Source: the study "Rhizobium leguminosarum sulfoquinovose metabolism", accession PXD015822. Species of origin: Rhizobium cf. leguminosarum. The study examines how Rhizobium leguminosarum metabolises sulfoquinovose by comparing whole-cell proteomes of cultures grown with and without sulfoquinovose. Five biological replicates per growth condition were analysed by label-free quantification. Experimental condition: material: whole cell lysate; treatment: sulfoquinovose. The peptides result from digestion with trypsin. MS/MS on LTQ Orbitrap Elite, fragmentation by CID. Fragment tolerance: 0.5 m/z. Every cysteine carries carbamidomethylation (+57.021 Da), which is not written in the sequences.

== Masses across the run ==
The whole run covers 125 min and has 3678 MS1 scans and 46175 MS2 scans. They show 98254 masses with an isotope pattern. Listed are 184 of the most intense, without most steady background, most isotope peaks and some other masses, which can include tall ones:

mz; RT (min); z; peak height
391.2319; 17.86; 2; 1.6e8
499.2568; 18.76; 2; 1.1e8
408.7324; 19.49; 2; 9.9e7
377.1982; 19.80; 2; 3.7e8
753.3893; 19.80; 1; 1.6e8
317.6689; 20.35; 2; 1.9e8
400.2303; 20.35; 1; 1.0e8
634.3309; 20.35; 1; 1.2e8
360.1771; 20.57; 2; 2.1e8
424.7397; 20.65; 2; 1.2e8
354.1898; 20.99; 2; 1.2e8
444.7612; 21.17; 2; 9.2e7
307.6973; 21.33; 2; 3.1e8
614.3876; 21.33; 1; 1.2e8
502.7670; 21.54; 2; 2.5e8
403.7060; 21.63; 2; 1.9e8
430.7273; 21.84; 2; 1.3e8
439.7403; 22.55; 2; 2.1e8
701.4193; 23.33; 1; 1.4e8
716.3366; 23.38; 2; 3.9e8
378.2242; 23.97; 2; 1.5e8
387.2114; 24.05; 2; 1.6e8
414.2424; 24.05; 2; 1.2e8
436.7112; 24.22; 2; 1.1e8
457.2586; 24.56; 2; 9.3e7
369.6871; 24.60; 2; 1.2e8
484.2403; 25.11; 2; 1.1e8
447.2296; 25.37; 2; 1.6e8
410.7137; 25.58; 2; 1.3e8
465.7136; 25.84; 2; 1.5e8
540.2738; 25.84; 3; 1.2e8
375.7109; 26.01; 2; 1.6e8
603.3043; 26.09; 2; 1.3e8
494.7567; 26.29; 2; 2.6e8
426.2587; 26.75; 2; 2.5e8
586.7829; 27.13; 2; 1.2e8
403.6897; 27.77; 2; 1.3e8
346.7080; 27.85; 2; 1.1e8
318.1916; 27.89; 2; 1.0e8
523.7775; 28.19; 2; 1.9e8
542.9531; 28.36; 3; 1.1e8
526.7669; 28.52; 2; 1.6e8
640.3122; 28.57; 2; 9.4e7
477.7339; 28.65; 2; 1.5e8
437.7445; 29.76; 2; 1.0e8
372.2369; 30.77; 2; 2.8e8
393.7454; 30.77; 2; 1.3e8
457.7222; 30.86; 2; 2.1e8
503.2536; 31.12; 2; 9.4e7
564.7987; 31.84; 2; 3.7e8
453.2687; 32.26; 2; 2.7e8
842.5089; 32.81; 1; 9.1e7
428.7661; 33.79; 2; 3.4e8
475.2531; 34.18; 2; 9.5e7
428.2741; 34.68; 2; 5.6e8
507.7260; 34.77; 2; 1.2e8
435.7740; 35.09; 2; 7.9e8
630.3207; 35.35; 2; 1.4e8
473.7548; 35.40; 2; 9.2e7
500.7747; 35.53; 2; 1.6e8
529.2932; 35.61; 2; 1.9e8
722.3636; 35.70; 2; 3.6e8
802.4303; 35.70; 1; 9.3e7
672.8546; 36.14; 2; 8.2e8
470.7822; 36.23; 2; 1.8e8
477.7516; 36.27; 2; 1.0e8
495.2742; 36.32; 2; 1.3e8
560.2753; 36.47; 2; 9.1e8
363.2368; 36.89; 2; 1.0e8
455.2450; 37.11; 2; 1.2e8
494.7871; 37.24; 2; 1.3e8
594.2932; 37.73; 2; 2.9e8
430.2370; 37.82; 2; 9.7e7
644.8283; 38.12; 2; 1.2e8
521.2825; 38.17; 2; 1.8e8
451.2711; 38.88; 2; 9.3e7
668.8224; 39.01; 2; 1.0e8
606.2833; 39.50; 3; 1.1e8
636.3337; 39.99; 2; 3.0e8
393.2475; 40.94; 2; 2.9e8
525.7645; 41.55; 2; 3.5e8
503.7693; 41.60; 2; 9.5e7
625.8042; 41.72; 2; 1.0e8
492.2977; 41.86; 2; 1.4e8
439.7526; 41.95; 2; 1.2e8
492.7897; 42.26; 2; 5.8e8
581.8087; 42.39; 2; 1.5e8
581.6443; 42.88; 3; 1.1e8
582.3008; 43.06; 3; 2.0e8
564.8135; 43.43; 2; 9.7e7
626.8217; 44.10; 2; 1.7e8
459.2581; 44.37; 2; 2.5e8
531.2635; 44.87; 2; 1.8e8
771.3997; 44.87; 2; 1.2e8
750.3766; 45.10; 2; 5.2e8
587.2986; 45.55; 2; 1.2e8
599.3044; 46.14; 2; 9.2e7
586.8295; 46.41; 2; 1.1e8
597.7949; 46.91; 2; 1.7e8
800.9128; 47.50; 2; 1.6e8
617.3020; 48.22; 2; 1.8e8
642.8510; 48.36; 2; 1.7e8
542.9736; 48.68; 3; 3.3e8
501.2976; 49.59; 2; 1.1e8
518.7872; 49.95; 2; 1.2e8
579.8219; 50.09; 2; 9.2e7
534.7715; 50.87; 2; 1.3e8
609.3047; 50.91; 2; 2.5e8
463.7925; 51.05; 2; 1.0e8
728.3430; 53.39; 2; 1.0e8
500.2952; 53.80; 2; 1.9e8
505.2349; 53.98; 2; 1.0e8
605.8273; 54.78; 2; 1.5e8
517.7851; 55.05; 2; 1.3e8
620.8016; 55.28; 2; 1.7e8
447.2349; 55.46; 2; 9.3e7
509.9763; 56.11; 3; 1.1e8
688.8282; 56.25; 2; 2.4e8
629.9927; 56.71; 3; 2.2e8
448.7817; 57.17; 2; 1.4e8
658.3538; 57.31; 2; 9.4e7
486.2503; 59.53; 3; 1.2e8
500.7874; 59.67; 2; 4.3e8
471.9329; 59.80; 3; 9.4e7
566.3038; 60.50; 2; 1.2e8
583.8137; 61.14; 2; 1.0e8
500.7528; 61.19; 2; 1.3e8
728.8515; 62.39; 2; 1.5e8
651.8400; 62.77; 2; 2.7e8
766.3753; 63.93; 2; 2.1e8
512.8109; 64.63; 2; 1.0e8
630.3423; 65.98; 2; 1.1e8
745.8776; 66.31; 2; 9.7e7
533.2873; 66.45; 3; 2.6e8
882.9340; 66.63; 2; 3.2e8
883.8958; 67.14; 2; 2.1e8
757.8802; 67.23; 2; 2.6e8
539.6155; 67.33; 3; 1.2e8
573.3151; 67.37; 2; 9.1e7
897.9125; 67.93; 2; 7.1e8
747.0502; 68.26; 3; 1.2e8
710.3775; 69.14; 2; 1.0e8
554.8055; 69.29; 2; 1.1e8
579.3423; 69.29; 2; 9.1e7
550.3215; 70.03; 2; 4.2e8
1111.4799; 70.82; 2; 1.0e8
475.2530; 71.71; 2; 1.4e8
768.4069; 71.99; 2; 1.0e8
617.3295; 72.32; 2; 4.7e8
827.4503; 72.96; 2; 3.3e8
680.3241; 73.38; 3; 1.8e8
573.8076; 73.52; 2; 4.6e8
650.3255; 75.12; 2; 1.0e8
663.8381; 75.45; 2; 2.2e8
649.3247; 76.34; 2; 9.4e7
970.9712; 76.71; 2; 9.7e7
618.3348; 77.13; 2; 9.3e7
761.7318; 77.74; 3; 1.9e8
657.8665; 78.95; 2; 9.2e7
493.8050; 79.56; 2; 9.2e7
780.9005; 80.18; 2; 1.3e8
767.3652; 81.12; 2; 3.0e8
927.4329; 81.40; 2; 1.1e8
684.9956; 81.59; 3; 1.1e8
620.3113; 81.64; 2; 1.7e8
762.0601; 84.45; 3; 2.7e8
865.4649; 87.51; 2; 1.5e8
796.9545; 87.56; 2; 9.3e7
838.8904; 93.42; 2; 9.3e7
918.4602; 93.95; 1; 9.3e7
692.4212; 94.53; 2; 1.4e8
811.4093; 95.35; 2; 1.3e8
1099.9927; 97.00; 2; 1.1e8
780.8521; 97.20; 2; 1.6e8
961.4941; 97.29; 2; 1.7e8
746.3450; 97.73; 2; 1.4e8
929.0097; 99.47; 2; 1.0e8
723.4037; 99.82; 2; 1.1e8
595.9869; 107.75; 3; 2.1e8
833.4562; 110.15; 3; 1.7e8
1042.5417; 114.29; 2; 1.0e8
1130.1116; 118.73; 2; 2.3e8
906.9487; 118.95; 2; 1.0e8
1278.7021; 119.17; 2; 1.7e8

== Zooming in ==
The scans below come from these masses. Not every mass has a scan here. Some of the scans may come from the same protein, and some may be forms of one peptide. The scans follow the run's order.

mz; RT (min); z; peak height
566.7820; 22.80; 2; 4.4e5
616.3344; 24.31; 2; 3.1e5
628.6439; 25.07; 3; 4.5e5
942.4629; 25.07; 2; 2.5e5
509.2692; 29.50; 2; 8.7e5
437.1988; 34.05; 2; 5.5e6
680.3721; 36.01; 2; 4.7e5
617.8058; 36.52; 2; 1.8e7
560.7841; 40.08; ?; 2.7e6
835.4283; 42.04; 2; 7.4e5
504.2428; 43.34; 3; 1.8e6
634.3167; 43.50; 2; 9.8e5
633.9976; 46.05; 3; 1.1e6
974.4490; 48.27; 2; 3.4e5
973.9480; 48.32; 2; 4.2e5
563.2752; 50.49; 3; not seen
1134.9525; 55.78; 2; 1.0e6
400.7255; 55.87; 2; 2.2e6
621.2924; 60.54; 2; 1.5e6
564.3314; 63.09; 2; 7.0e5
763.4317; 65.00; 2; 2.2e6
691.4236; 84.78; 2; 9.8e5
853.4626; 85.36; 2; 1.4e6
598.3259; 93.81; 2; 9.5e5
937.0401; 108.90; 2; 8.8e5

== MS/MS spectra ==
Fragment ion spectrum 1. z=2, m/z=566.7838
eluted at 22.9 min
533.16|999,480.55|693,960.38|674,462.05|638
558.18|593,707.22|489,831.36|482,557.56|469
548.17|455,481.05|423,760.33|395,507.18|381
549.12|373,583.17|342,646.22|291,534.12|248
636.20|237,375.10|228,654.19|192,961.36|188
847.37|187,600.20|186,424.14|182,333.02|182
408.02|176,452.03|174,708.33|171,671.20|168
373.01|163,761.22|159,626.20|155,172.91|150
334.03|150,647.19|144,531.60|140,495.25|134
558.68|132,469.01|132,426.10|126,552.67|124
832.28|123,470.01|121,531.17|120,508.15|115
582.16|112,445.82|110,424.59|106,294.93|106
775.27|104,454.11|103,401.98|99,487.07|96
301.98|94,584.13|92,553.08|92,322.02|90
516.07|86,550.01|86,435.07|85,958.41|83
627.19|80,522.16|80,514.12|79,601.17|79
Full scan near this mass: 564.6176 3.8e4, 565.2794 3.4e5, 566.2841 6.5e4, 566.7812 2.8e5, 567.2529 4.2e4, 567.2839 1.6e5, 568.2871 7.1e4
Rank 1: TAEANLASAER [0.99]
From: Efflux RND transporter periplasmic adaptor subunit (HLI17_24995, A0A7Y2R956, Rhizobium laguerreae)
Annotation: y3 at 375.10, y4 at 462.05, y5 at 533.16, y6 at 646.22, y7 at 760.33, y8 at 831.36, y9 at 960.38, y9++ at 480.55, b2 at 172.91, b3 at 301.98, b4 at 373.01, b5 at 487.07, b6 at 600.20, b7 at 671.20, b10 at 958.41, b6-H2O at 582.16, b6-NH3 at 583.17, b7-NH3 at 654.19, prec-H2O++ at 558.18, y5 iso1 at 534.12, b6-NH3 iso1 at 584.13, b6 iso1 at 601.17, y6 iso1 at 647.19, y7 iso1 at 761.22, y8 iso1 at 832.28, y9 iso1 at 961.36

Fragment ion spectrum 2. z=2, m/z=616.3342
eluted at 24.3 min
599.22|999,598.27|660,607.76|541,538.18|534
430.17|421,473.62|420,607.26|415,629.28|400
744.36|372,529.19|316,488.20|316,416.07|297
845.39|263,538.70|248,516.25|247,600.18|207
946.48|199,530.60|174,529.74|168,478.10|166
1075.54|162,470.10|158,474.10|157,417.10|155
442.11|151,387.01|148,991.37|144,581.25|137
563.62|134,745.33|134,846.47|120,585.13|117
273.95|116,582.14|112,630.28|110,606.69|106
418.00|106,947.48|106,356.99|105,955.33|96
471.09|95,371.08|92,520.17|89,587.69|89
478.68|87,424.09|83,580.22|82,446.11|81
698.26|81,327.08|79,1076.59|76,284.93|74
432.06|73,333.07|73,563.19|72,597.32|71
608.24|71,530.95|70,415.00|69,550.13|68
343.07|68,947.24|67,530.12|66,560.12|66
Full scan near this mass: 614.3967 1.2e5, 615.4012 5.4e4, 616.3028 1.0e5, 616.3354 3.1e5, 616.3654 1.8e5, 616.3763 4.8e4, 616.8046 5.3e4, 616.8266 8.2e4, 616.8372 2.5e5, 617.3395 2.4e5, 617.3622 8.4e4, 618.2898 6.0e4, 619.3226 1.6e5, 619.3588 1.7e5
Rank 1: GVETTDLVNKR [0.99]
From: Efflux RND transporter periplasmic adaptor subunit (HLI17_24995, A0A7Y2R956, Rhizobium laguerreae)
Annotation: y4 at 516.25, y5 at 629.28, y6 at 744.36, y7 at 845.39, y8 at 946.48, y8++ at 473.62, y9 at 1075.54, y9++ at 538.18, b4 at 387.01, b5 at 488.20, b5-H2O at 470.10, b6-H2O at 585.13, b7-H2O at 698.26, b10++ or y9-H2O++ at 529.19, prec-H2O++ at 607.26, y5 iso1 at 630.28, y6 iso1 at 745.33, y7 iso1 at 846.47, y9 iso1 at 1076.59

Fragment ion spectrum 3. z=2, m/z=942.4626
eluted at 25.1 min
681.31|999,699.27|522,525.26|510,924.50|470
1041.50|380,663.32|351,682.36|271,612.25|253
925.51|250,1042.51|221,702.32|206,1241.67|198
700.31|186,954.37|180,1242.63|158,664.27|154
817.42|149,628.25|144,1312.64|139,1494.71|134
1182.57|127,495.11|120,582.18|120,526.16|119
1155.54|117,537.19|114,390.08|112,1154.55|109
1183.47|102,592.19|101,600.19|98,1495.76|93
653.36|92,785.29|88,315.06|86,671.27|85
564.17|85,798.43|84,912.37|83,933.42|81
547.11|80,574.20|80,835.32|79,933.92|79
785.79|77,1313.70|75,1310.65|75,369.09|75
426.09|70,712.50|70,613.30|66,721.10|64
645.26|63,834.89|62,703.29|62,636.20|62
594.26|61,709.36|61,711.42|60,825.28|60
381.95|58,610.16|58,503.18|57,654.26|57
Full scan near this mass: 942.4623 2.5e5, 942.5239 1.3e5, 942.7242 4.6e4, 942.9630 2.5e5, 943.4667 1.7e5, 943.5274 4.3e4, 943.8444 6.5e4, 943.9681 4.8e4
Rank 1: SQVEQASLSHDQAISQR [0.99]
From: Efflux RND transporter periplasmic adaptor subunit (HLI17_24995, A0A7Y2R956, Rhizobium laguerreae)
Annotation: y3 at 390.08, y4 at 503.18, y5 at 574.20, y7 at 817.42, y8 at 954.37, y9 at 1041.50, y10 at 1154.55, y11 at 1241.67, y12 at 1312.64, y13++ at 721.10, y14++ at 785.29, y15++ at 834.89, b3 at 315.06, b11 at 1182.57, b12 at 1310.65, b14 at 1494.71, b4-H2O at 426.09, b8-H2O at 825.28, b9-H2O at 912.37, b10-H2O++ at 525.26, y6 or a7 at 702.32, prec-H2O++ at 933.42, y9 iso1 at 1042.51, b11 iso1 at 1183.47, y11 iso1 at 1242.63, y12 iso1 at 1313.70, b14 iso1 at 1495.76

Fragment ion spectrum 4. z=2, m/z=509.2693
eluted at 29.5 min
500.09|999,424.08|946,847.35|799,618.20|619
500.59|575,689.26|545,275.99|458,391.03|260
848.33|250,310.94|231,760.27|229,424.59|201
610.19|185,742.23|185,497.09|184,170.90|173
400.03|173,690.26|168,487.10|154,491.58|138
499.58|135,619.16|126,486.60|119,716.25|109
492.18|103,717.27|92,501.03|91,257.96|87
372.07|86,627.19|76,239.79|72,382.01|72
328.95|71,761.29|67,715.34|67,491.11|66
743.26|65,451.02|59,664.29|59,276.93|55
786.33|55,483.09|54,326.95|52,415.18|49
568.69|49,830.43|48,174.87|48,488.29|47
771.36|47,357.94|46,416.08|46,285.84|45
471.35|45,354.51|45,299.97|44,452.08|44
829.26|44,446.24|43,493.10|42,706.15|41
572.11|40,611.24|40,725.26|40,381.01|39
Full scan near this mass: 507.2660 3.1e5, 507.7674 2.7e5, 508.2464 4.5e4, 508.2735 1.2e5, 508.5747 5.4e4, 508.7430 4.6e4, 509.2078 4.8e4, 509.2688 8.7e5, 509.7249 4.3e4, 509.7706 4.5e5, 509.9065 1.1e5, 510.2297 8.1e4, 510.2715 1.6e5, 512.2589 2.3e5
Rank 1: GISAANLDTR [0.99]
From: Substrate-binding domain-containing protein (HLI17_08175, A0A7Y2W4N2, Rhizobium laguerreae)
Annotation: y1 at 174.87, y2 at 275.99, y3 at 391.03, y5 at 618.20, y6 at 689.26, y7 at 760.27, y8 at 847.35, y8++ at 424.08, b2 at 170.90, b3 at 257.96, b4 at 328.95, b5 at 400.03, b7 at 627.19, b8 at 742.23, y4-NH3 at 487.10, y8-H2O at 829.26, b4-H2O at 310.94, b5-H2O at 382.01, b6-NH3 at 497.09, b7-NH3 at 610.19, b8-NH3 at 725.26, prec-H2O++ at 500.09, y4-NH3 iso1 at 488.29, b7-NH3 iso1 at 611.24, y5 iso1 at 619.16, y6 iso1 at 690.26, y7 iso1 at 761.29, y8 iso1 at 848.33

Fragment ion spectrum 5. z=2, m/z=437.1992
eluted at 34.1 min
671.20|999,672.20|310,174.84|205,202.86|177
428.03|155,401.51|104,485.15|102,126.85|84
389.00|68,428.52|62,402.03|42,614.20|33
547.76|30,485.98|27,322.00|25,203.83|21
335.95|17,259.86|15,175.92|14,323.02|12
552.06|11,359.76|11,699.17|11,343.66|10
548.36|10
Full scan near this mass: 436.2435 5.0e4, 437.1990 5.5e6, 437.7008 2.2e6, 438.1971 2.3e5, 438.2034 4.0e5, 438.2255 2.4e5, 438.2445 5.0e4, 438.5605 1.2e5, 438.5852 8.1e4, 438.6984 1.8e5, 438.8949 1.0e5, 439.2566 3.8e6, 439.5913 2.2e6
Rank 1: DAMAYFR [0.20]; EMAGYFR [0.05]
More than one peptide fits the precursor and some of the fragments.
From: DNA 3'-5' helicase (A4A59_05820, A0A154I7T6, Rhizobium leguminosarum), if the peptide is right
Annotation for the first candidate: y1 at 174.84, y2 at 322.00, y3 at 485.15, b4 at 389.00, b5 at 552.06, b6 at 699.17, a6 at 671.20, prec-H2O++ at 428.03, y3 iso1 at 485.98

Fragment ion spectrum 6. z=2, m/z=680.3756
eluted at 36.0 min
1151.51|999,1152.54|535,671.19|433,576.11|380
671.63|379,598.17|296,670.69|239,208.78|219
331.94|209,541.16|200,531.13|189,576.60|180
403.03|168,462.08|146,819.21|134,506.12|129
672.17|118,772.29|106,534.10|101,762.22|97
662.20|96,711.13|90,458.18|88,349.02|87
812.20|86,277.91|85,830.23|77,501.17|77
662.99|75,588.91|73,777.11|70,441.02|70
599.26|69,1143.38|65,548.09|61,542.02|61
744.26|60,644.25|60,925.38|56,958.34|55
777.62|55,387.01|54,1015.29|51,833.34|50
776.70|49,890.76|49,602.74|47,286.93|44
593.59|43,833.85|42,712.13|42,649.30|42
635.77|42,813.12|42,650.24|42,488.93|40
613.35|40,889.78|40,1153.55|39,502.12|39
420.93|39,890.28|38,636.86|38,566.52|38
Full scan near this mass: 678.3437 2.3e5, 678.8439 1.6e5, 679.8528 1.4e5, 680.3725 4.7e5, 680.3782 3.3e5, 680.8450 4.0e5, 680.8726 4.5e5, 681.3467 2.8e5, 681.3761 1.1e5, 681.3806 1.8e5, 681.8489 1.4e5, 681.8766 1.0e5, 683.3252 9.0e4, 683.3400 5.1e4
Rank 1: AHPELTLGPPTAR [0.55]
From: Alpha/beta hydrolase (HLI17_04350, A0A7Y2R1J0, Rhizobium laguerreae), if the peptide is right
Annotation: y5 at 541.16, y6 at 598.17, y7 at 711.13, y8 at 812.20, y9 at 925.38, y11 at 1151.51, y11++ at 576.11, b2 at 208.78, b5 at 548.09, b7 at 762.22, b8 at 819.21, b7-H2O at 744.26, a3 at 277.91, prec-H2O++ at 671.19, y5 iso1 at 542.02, y6 iso1 at 599.26, y7 iso1 at 712.13, y8 iso1 at 813.12, y11 iso1 at 1152.54

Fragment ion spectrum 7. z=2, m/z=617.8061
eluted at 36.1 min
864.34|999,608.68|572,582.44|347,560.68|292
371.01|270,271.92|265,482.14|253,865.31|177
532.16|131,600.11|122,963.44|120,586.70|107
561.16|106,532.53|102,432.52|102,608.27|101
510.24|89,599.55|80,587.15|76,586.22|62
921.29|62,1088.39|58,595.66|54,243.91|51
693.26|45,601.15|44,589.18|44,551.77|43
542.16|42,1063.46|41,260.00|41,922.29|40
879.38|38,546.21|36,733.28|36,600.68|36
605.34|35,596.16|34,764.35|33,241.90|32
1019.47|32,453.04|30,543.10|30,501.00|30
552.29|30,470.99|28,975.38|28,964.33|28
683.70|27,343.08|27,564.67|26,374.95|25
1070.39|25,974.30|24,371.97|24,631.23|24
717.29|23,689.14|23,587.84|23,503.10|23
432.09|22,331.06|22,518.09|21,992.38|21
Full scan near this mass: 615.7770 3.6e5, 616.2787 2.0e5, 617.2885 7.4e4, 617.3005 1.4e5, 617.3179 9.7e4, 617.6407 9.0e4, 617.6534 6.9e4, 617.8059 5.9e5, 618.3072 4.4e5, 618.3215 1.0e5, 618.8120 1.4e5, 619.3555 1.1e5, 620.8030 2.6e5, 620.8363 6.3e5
Rank 1: DGVVPYTAQER [0.99]
From: Alpha/beta hydrolase (HLI17_04350, A0A7Y2R1J0, Rhizobium laguerreae)
Annotation: y3 at 432.09, y4 at 503.10, y7 at 864.34, y8 at 963.44, y8++ at 482.14, y9++ at 532.16, y10++ at 560.68, b3 at 271.92, b4 at 371.01, b6 at 631.23, y5-H2O at 586.22, y5-NH3 at 587.15, a4 at 343.08, prec-H2O++ at 608.68, b4 iso1 at 371.97, y7 iso1 at 865.31, y8 iso1 at 964.33

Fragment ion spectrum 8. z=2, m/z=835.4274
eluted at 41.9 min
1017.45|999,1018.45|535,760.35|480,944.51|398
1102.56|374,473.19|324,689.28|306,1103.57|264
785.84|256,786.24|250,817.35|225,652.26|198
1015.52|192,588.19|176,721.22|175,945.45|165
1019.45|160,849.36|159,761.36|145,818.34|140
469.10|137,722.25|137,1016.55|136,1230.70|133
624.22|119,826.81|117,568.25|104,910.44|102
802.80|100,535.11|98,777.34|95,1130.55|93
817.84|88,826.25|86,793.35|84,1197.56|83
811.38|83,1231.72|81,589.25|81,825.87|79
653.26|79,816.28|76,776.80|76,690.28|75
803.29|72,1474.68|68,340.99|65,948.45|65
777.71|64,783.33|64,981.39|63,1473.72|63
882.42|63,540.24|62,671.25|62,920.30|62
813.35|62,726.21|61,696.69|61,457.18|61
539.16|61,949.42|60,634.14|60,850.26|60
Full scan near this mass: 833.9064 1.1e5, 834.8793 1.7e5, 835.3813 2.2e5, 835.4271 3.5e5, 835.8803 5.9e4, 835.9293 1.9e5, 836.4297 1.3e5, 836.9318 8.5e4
Rank 1: VPDQQSALAATDQAVR [0.99]
From: Efflux RND transporter periplasmic adaptor subunit (HLI17_24995, A0A7Y2R956, Rhizobium laguerreae)
Annotation: y4 at 473.19, y5 at 588.19, y6 at 689.28, y7 at 760.35, y9 at 944.51, y10 at 1015.52, y11 at 1102.56, y12 at 1230.70, y14 at 1473.72, y15++ at 785.84, b5 at 568.25, b7 at 726.21, b9 at 910.44, b10 at 981.39, b12 at 1197.56, y8-H2O at 813.35, a5 at 540.24, a8 at 811.38, a9 at 882.42, prec-H2O++ at 826.25, y5 iso1 at 589.25, y6 iso1 at 690.28, y7 iso1 at 761.36, y9 iso1 at 945.45, y10 iso1 at 1016.55, y11 iso1 at 1103.57, y12 iso1 at 1231.72, y14 iso1 at 1474.68

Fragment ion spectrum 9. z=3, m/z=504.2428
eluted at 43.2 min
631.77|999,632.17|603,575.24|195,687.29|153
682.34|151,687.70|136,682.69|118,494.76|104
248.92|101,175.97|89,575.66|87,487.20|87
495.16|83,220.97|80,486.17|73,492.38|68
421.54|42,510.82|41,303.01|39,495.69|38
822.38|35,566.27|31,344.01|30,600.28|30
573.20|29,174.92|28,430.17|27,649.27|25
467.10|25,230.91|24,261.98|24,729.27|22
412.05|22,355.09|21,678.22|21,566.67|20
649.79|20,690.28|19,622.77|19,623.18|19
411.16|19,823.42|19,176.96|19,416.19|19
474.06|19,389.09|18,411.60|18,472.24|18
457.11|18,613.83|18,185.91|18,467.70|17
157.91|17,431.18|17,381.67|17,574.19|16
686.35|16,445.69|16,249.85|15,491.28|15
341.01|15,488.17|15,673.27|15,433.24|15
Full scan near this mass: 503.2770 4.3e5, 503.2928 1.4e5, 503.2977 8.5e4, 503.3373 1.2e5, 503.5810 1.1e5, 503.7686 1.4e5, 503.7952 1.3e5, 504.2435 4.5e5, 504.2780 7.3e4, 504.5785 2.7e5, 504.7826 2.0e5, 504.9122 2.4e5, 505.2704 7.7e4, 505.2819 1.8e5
Rank 1: no reliable match

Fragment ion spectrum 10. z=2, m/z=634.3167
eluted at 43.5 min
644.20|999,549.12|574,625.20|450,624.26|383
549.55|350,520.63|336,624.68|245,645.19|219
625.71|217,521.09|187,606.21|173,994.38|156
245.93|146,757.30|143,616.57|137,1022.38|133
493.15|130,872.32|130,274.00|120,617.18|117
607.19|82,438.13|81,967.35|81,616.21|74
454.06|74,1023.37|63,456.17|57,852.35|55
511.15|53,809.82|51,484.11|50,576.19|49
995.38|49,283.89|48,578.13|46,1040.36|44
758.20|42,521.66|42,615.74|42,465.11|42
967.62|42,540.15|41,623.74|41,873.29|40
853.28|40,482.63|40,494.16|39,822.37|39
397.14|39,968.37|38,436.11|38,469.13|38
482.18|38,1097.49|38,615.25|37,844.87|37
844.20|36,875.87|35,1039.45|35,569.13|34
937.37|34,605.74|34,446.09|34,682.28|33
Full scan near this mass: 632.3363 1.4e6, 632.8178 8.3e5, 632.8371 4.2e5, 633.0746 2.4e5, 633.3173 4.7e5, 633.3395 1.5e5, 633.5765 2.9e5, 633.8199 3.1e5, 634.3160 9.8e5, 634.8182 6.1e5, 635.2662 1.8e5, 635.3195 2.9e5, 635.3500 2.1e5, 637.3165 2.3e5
Rank 1: GLGPADIPEGDAR [0.99]
From: DNA 3'-5' helicase (A4A59_05820, A0A154I7T6, Rhizobium leguminosarum)
Annotation: y2 at 245.93, y6 at 644.20, y7 at 757.30, y8 at 872.32, y10 at 1040.36, y10++ at 520.63, y11 at 1097.49, y11++ at 549.12, y12++ at 605.74, b6 at 511.15, b7 at 624.26, b11 at 1022.38, b6-H2O at 493.15, b7-H2O at 606.21, a9 at 822.37, a11 at 994.38, prec-H2O++ at 625.20, b6-H2O iso1 at 494.16, b7-H2O iso1 at 607.19, y6 iso1 at 645.19, y7 iso1 at 758.20, y8 iso1 at 873.29

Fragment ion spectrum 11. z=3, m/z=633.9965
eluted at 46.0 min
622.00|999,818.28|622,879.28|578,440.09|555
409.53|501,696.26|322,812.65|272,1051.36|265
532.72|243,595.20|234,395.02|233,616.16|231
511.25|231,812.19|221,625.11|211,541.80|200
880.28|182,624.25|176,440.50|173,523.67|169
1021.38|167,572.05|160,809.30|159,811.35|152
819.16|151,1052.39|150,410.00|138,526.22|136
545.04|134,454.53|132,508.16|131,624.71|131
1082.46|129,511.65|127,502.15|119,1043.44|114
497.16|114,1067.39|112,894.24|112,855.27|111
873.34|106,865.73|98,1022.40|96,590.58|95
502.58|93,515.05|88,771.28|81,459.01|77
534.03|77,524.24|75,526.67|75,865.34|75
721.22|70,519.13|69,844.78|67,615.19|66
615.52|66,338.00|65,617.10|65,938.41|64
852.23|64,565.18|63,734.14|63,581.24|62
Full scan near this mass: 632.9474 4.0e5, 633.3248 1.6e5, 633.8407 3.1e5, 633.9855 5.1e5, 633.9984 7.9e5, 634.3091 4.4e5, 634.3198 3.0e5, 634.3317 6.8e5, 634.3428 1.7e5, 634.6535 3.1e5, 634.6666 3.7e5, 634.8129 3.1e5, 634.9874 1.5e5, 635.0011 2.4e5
Rank 1: no confident match

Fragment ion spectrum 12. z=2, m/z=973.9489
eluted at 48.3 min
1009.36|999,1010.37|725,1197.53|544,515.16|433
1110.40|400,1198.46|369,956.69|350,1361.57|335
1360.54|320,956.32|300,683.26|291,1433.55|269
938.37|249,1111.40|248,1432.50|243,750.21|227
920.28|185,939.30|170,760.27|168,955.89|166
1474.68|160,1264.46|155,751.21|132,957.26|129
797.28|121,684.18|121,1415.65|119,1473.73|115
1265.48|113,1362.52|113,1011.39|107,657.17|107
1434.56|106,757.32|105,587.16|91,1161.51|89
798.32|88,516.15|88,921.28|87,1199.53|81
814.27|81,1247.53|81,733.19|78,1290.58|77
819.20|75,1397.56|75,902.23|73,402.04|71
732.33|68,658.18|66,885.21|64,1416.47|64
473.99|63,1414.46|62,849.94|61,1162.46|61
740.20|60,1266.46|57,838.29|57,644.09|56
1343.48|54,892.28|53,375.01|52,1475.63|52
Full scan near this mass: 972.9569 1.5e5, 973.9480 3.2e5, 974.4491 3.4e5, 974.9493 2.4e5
Rank 1: MDQVLYSTPDNPAPENR [0.99]
From: Alpha/beta hydrolase (HLI17_04350, A0A7Y2R1J0, Rhizobium laguerreae)
Annotation: y4 at 515.16, y6 at 683.26, y7 at 797.28, y9 at 1009.36, y10 at 1110.40, y11 at 1197.53, y12 at 1360.54, y13 at 1473.73, b3 at 375.01, b4 at 473.99, b5 at 587.16, b6 at 750.21, b8 at 938.37, b11 at 1264.46, b12 at 1361.57, b13 at 1432.50, b6-H2O at 732.33, b6-NH3 at 733.19, b7-H2O at 819.20, b8-H2O at 920.28, b11-NH3 at 1247.53, b13-H2O at 1414.46, y4 iso1 at 516.15, y6 iso1 at 684.18, b6 iso1 at 751.21, b8 iso1 at 939.30, y9 iso1 at 1010.37, y10 iso1 at 1111.40, y11 iso1 at 1198.46, b11 iso1 at 1265.48, b12 iso1 at 1362.52, b13 iso1 at 1433.55

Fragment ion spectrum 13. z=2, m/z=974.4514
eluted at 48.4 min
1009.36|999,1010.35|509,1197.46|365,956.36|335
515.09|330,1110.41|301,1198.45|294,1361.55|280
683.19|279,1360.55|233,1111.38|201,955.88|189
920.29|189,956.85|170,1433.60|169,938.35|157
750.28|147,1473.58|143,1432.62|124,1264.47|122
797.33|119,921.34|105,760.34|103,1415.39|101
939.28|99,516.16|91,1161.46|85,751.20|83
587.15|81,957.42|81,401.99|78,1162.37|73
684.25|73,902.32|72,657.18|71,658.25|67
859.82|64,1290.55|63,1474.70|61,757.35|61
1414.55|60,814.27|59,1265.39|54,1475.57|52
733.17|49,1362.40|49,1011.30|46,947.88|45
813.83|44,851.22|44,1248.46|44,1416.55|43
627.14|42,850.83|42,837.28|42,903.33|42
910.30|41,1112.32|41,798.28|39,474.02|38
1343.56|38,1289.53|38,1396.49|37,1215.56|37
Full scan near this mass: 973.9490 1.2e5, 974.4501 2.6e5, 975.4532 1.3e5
Rank 1: MDQVLYSTPDNPAPENR selected as M+1 [0.99]
From: Alpha/beta hydrolase (HLI17_04350, A0A7Y2R1J0, Rhizobium laguerreae)
Annotation: y4 at 515.09, y6 at 683.19, y7 at 797.33, y9 at 1009.36, y10 at 1110.41, y11 at 1197.46, y12 at 1360.55, y13 at 1473.58, y15++ at 850.83, b4 at 474.02, b5 at 587.15, b6 at 750.28, b7 at 837.28, b8 at 938.35, b11 at 1264.47, b12 at 1361.55, b13 at 1432.62, b6-NH3 at 733.17, b8-H2O at 920.29, b13-H2O at 1414.55, y4 iso1 at 516.16, y6 iso1 at 684.25, b6 iso1 at 751.20, y7 iso1 at 798.28, b8 iso1 at 939.28, y9 iso1 at 1010.35, y10 iso1 at 1111.38, y11 iso1 at 1198.45, b11 iso1 at 1265.39, b12 iso1 at 1362.40, y13 iso1 at 1474.70

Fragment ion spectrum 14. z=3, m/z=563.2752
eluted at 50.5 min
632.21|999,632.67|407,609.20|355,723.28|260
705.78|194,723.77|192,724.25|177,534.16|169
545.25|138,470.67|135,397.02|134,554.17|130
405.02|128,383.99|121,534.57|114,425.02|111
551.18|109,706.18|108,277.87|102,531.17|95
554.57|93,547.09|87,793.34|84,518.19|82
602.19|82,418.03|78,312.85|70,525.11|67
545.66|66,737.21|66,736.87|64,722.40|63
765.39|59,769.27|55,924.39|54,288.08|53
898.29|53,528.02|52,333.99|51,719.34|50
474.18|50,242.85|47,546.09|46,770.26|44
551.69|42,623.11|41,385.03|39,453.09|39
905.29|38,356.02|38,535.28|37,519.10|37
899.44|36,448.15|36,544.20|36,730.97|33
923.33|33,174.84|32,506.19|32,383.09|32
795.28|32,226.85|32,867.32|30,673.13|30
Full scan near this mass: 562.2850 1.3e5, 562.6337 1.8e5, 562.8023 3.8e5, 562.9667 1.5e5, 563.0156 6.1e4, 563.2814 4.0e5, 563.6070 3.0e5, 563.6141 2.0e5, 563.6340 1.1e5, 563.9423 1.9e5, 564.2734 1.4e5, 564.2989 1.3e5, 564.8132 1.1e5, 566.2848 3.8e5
Rank 1: no peptide assigned

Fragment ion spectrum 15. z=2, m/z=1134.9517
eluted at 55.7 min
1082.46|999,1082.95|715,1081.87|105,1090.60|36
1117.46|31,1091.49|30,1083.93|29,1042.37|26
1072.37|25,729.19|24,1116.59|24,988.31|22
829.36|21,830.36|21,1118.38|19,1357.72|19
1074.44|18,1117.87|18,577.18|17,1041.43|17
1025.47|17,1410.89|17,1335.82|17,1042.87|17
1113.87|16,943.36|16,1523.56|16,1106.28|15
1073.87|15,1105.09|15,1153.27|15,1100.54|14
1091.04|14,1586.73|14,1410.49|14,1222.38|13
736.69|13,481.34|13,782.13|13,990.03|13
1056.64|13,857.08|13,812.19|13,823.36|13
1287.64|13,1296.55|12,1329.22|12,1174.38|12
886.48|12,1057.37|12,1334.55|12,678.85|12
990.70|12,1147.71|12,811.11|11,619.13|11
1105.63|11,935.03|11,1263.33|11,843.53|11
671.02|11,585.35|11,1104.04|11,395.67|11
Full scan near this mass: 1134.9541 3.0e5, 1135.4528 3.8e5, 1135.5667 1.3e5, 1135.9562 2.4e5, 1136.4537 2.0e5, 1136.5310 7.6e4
Rank 1: no confident match

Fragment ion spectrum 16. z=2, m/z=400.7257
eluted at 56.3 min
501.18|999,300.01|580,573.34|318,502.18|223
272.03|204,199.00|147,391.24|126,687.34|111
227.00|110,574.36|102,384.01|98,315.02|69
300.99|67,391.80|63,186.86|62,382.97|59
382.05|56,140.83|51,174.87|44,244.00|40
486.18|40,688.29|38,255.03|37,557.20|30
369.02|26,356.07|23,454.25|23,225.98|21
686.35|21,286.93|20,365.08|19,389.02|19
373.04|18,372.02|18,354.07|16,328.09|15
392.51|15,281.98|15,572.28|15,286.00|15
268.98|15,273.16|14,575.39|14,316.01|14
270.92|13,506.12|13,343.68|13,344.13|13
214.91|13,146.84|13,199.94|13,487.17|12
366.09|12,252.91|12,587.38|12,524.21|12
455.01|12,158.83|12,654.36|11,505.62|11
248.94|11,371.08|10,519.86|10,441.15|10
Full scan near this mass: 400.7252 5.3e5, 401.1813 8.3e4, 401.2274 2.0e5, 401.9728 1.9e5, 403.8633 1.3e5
Rank 1: no peptide assigned

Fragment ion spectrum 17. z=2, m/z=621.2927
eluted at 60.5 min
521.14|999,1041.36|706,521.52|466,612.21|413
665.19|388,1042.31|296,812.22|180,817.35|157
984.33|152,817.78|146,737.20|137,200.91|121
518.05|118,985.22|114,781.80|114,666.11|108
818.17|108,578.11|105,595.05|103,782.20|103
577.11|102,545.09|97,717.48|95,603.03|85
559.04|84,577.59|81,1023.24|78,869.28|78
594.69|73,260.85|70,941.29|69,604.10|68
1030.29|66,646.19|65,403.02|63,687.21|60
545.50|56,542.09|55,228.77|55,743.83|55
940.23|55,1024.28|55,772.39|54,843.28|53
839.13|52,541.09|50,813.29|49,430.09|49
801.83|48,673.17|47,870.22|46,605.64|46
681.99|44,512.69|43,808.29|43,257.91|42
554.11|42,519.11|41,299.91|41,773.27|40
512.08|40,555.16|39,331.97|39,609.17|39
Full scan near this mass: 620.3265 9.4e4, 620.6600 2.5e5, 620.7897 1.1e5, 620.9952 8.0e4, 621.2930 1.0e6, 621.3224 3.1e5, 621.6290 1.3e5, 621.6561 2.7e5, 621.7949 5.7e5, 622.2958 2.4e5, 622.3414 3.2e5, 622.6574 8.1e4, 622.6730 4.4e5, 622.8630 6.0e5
Rank 1: SLGN[+0.9840]GFFDAANK [0.98]
From: Rhamnose ABC transporter substrate-binding protein (rhaS, A0A4Q8XRW1, Rhizobium leguminosarum)
Annotation: y3 at 331.97, y4 at 403.02, y5 at 518.05, y6 at 665.19, y7 at 812.22, y8 at 869.28, y9 at 984.33, y10 at 1041.36, y10++ at 521.14, y11++ at 578.11, b2 at 200.91, b3 at 257.91, b5 at 430.09, b6 at 577.11, b8 at 839.13, y10-H2O at 1023.24, b6-H2O at 559.04, prec-H2O++ at 612.21, y5 iso1 at 519.11, y6 iso1 at 666.11, y7 iso1 at 813.29, y8 iso1 at 870.22, y9 iso1 at 985.22, y10 iso1 at 1042.31

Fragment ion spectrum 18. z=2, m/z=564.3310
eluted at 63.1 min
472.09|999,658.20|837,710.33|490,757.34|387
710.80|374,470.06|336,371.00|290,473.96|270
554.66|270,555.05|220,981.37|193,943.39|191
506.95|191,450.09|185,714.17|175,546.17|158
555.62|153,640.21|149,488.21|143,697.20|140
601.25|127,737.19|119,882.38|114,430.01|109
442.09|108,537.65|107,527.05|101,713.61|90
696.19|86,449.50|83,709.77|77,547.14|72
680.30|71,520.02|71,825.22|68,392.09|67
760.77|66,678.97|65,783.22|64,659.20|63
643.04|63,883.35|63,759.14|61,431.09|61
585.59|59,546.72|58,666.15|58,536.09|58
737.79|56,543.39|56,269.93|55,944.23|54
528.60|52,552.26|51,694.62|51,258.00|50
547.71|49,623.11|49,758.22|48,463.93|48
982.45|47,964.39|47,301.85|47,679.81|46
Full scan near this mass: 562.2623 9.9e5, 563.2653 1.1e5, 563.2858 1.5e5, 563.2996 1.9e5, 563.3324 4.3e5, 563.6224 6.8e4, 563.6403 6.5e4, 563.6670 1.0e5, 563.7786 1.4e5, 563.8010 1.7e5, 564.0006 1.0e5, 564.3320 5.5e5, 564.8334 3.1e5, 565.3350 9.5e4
Rank 1: ALWVGLNQVK [0.99]
From: Methionine aminopeptidase (map, A0A154IS06, Rhizobium leguminosarum)
Annotation: y4 at 488.21, y5 at 601.25, y6 at 658.20, y7 at 757.34, y8 at 943.39, y8++ at 472.09, b3 at 371.00, b4 at 470.06, b5 at 527.05, b6 at 640.21, b8 at 882.38, b9 at 981.37, b7-NH3 at 737.19, b9-NH3 at 964.39, a4 at 442.09, prec-H2O++ at 555.05, y6 iso1 at 659.20, y7 iso1 at 758.22, b8 iso1 at 883.35, y8 iso1 at 944.23, b9 iso1 at 982.45

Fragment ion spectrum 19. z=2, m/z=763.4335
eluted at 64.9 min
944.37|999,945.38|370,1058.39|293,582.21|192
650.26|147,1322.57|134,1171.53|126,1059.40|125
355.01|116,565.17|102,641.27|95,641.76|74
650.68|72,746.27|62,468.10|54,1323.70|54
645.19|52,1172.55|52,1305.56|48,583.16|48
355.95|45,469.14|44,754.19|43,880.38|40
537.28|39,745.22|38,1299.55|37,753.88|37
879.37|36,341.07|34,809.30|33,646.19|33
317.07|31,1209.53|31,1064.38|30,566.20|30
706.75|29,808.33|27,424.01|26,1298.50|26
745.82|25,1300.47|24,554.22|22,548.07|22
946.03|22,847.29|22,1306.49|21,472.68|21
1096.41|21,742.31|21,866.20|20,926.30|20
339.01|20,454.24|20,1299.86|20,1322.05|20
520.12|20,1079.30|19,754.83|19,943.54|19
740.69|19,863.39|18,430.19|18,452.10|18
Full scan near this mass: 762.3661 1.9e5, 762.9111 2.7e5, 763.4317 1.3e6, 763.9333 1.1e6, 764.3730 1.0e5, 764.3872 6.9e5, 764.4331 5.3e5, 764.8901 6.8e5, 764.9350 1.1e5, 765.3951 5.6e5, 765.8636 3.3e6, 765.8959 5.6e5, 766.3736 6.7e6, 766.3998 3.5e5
Rank 1: ILQLNPSSNELIGK [0.98]
From: Rhamnose ABC transporter substrate-binding protein (rhaS, A0A4Q8XRW1, Rhizobium leguminosarum)
Annotation: y3 at 317.07, y4 at 430.19, y8 at 847.29, y9 at 944.37, y9++ at 472.68, y10 at 1058.39, y11 at 1171.53, y12 at 1299.55, y12++ at 650.26, y13++ at 706.75, b3 at 355.01, b4 at 468.10, b5 at 582.21, b10 at 1096.41, b11 at 1209.53, b12 at 1322.57, y7-H2O at 742.31, y9-H2O at 926.30, y12-H2O++ at 641.27, b5-NH3 at 565.17, b12-NH3 at 1305.56, a5 at 554.22, b5-NH3 iso1 at 566.20, b5 iso1 at 583.16, y9 iso1 at 945.38, y10 iso1 at 1059.40, y11 iso1 at 1172.55, b12-NH3 iso1 at 1306.49, b12 iso1 at 1323.70

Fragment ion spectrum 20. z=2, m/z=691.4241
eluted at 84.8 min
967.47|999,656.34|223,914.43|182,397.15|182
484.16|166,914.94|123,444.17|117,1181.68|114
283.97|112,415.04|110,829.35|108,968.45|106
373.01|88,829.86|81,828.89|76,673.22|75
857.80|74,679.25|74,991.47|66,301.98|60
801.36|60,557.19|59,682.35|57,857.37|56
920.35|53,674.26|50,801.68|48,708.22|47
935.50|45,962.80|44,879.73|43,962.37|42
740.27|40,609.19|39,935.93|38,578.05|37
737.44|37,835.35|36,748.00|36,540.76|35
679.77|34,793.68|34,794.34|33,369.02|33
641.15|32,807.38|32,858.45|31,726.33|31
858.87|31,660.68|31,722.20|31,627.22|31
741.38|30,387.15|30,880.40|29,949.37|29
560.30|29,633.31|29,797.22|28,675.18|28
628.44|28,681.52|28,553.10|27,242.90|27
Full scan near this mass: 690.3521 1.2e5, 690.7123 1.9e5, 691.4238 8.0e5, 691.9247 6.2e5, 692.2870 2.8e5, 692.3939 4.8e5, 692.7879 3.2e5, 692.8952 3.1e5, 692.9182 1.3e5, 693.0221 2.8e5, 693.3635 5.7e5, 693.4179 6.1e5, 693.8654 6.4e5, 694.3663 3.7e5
Rank 1: SITIPTIVIAPTR [0.99]
From: Alpha/beta hydrolase (HLI17_04350, A0A7Y2R1J0, Rhizobium laguerreae)
Annotation: y3 at 373.01, y4 at 444.17, y5 at 557.19, y6 at 656.34, y9 at 967.47, y11 at 1181.68, b3 at 301.98, b4 at 415.04, b7 at 726.33, y9-H2O at 949.37, b3-H2O at 283.97, b4-H2O at 397.15, b7-H2O at 708.22, b8-H2O at 807.38, b10-H2O at 991.47, a4 at 387.15, a5 or y9++ at 484.16, y9 iso1 at 968.45

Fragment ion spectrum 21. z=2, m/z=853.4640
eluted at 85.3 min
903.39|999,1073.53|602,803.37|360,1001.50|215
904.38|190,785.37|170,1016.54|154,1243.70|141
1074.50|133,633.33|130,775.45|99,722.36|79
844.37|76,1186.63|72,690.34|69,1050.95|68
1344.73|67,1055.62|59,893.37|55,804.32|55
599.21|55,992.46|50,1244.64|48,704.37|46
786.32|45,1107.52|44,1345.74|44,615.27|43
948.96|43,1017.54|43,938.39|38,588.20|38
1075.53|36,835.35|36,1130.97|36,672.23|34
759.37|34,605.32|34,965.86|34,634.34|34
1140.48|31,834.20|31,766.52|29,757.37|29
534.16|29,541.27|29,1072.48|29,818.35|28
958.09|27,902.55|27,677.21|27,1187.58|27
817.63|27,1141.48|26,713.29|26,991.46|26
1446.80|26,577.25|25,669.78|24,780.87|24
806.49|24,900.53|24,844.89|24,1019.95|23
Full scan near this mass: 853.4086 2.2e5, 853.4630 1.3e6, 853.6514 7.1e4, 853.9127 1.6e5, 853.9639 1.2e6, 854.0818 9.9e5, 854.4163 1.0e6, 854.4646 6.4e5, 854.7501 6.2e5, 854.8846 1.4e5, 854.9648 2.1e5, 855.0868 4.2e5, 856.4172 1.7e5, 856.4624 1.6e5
Rank 1: VYVTGLGLPSEMAGAIK [0.99]
From: Rhamnose ABC transporter substrate-binding protein (rhaS, A0A4Q8XRW1, Rhizobium leguminosarum)
Annotation: y9 at 903.39, y10 at 1016.54, y11 at 1073.53, y12 at 1186.63, y13 at 1243.70, y14 at 1344.73, y15++ at 722.36, b6 at 633.33, b7 at 690.34, b8 at 803.37, b9 at 900.53, b15 at 1446.80, y11-H2O at 1055.62, b6-H2O at 615.27, b8-H2O at 785.37, a6 at 605.32, a8 at 775.45, b6 iso1 at 634.34, b8-H2O iso1 at 786.32, b8 iso1 at 804.32, y9 iso1 at 904.38, y10 iso1 at 1017.54, y11 iso1 at 1074.50, y12 iso1 at 1187.58, y13 iso1 at 1244.64, y14 iso1 at 1345.74

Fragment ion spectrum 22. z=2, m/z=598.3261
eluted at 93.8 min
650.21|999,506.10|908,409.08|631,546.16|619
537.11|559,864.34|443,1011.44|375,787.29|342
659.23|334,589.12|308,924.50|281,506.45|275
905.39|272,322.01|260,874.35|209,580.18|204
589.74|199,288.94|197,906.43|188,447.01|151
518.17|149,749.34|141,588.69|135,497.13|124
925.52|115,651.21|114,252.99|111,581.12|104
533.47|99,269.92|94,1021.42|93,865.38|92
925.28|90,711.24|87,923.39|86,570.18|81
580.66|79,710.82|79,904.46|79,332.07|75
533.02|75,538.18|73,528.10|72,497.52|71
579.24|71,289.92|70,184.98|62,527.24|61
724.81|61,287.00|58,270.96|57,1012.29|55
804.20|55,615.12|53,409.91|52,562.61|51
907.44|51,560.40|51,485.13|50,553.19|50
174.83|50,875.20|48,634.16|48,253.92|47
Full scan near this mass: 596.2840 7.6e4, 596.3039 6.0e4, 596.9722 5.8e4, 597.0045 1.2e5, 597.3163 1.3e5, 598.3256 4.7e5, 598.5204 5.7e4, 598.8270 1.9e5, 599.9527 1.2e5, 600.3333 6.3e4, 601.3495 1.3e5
Rank 1: ALFDVIQSFR [0.99]
From: DNA 3'-5' helicase (A4A59_05820, A0A154I7T6, Rhizobium leguminosarum)
Annotation: y2 at 322.01, y3 at 409.08, y4 at 537.11, y5 at 650.21, y6 at 749.34, y7 at 864.34, y8 at 1011.44, y8++ at 506.10, y9++ at 562.61, b2 at 184.98, b3 at 332.07, b4 at 447.01, b5 at 546.16, b6 at 659.23, b7 at 787.29, b8 at 874.35, b9 at 1021.42, y8-H2O++ at 497.13, b5-H2O at 528.10, a5 at 518.17, prec-H2O++ at 589.12, y3 iso1 at 409.91, y4 iso1 at 538.18, y5 iso1 at 651.21, y7 iso1 at 865.38, b8 iso1 at 875.20, y8 iso1 at 1012.29

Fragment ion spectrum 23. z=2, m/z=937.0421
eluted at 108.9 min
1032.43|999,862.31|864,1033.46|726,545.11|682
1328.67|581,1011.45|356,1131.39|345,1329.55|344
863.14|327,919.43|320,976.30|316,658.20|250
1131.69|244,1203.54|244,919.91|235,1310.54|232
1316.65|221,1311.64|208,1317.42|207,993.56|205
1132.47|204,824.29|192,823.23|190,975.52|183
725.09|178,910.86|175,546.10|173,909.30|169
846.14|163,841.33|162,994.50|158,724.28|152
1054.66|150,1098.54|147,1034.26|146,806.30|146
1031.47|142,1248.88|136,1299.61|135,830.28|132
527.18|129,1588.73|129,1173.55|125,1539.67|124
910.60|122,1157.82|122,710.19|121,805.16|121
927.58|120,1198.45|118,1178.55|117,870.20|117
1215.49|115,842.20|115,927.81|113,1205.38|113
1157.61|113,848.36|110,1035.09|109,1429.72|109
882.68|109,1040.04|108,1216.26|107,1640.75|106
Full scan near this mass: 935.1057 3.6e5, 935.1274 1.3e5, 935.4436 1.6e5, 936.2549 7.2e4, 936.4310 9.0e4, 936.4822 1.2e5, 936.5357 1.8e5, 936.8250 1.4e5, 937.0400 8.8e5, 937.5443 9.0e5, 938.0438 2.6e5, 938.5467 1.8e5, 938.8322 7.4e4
Rank 1: TLAGTLNAVGLGFLPLTSK [0.99]
From: Alpha/beta hydrolase (HLI17_04350, A0A7Y2R1J0, Rhizobium laguerreae)
Annotation: y5 at 545.11, y6 at 658.20, y7 at 805.16, y8 at 862.31, y9 at 975.52, y10 at 1032.43, y11 at 1131.39, y13 at 1316.65, y14 at 1429.72, b9 at 841.33, b11 at 1011.45, b13 at 1215.49, b14 at 1328.67, y5-H2O at 527.18, y13-NH3 at 1299.61, y17-H2O at 1640.75, b8-H2O at 724.28, b9-H2O at 823.23, b9-NH3 at 824.29, b11-H2O at 993.56, b13-NH3 at 1198.45, b14-H2O at 1310.54, prec-H2O++ at 927.81, y5 iso1 at 546.10, y8 iso1 at 863.14, b11-H2O iso1 at 994.50, y10 iso1 at 1033.46, b14-H2O iso1 at 1311.64, b14 iso1 at 1329.55

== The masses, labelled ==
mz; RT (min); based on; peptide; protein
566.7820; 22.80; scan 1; TAEANLASAER; Efflux RND transporter periplasmic adaptor subunit (A0A7Y2R956)
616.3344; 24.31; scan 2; GVETTDLVNKR; Efflux RND transporter periplasmic adaptor subunit (A0A7Y2R956)
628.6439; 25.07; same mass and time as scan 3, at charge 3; SQVEQASLSHDQAISQR; Efflux RND transporter periplasmic adaptor subunit (A0A7Y2R956)
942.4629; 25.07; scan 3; SQVEQASLSHDQAISQR; Efflux RND transporter periplasmic adaptor subunit (A0A7Y2R956)
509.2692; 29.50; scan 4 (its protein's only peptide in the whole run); GISAANLDTR; Substrate-binding domain-containing protein (A0A7Y2W4N2) (rests on one peptide)
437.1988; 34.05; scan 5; DAMAYFR (only a guess); DNA 3'-5' helicase (A0A154I7T6), if the peptide is right
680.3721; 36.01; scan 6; AHPELTLGPPTAR (uncertain); Alpha/beta hydrolase (A0A7Y2R1J0), if the peptide is right
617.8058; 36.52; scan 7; DGVVPYTAQER; Alpha/beta hydrolase (A0A7Y2R1J0)
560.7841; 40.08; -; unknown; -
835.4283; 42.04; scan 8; VPDQQSALAATDQAVR; Efflux RND transporter periplasmic adaptor subunit (A0A7Y2R956)
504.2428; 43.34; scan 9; unknown; -
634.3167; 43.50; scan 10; GLGPADIPEGDAR; DNA 3'-5' helicase (A0A154I7T6)
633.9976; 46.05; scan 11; unknown; -
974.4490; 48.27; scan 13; MDQVLYSTPDNPAPENR selected as M+1; Alpha/beta hydrolase (A0A7Y2R1J0)
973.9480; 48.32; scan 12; MDQVLYSTPDNPAPENR; Alpha/beta hydrolase (A0A7Y2R1J0)
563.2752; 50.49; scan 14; unknown; -
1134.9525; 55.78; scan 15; unknown; -
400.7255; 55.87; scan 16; unknown; -
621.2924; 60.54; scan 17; SLGN[+0.9840]GFFDAANK; rhaS
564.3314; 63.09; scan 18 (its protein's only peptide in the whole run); ALWVGLNQVK; map (rests on one peptide)
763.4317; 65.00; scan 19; ILQLNPSSNELIGK; rhaS
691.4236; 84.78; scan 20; SITIPTIVIAPTR; Alpha/beta hydrolase (A0A7Y2R1J0)
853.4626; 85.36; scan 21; VYVTGLGLPSEMAGAIK; rhaS
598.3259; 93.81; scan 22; ALFDVIQSFR; DNA 3'-5' helicase (A0A154I7T6)
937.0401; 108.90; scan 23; TLAGTLNAVGLGFLPLTSK; Alpha/beta hydrolase (A0A7Y2R1J0)

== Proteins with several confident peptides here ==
- Scans 1, 2, 3 and 8: 4 peptides of Efflux RND transporter periplasmic adaptor subunit (HLI17_24995, A0A7Y2R956, Rhizobium laguerreae). These scans cover residues 111-132, 145-161 and 364-379 of its 379 residues.
- Scans 7, 12, 13, 20 and 23: 4 peptides of Alpha/beta hydrolase (HLI17_04350, A0A7Y2R1J0, Rhizobium laguerreae). These scans cover residues 1-17, 169-187 and 246-269 of its 324 residues. Scan 6 may belong here too.
- Scans 10 and 22: 2 peptides of DNA 3'-5' helicase (A4A59_05820, A0A154I7T6, Rhizobium leguminosarum). These scans cover residues 203-215 and 515-524 of its 826 residues. Scan 5 may belong here too.
- Scans 17, 19 and 21: 3 peptides of Rhamnose ABC transporter substrate-binding protein (rhaS, A0A4Q8XRW1, Rhizobium leguminosarum). These scans cover residues 35-46, 125-138 and 240-256 of its 331 residues.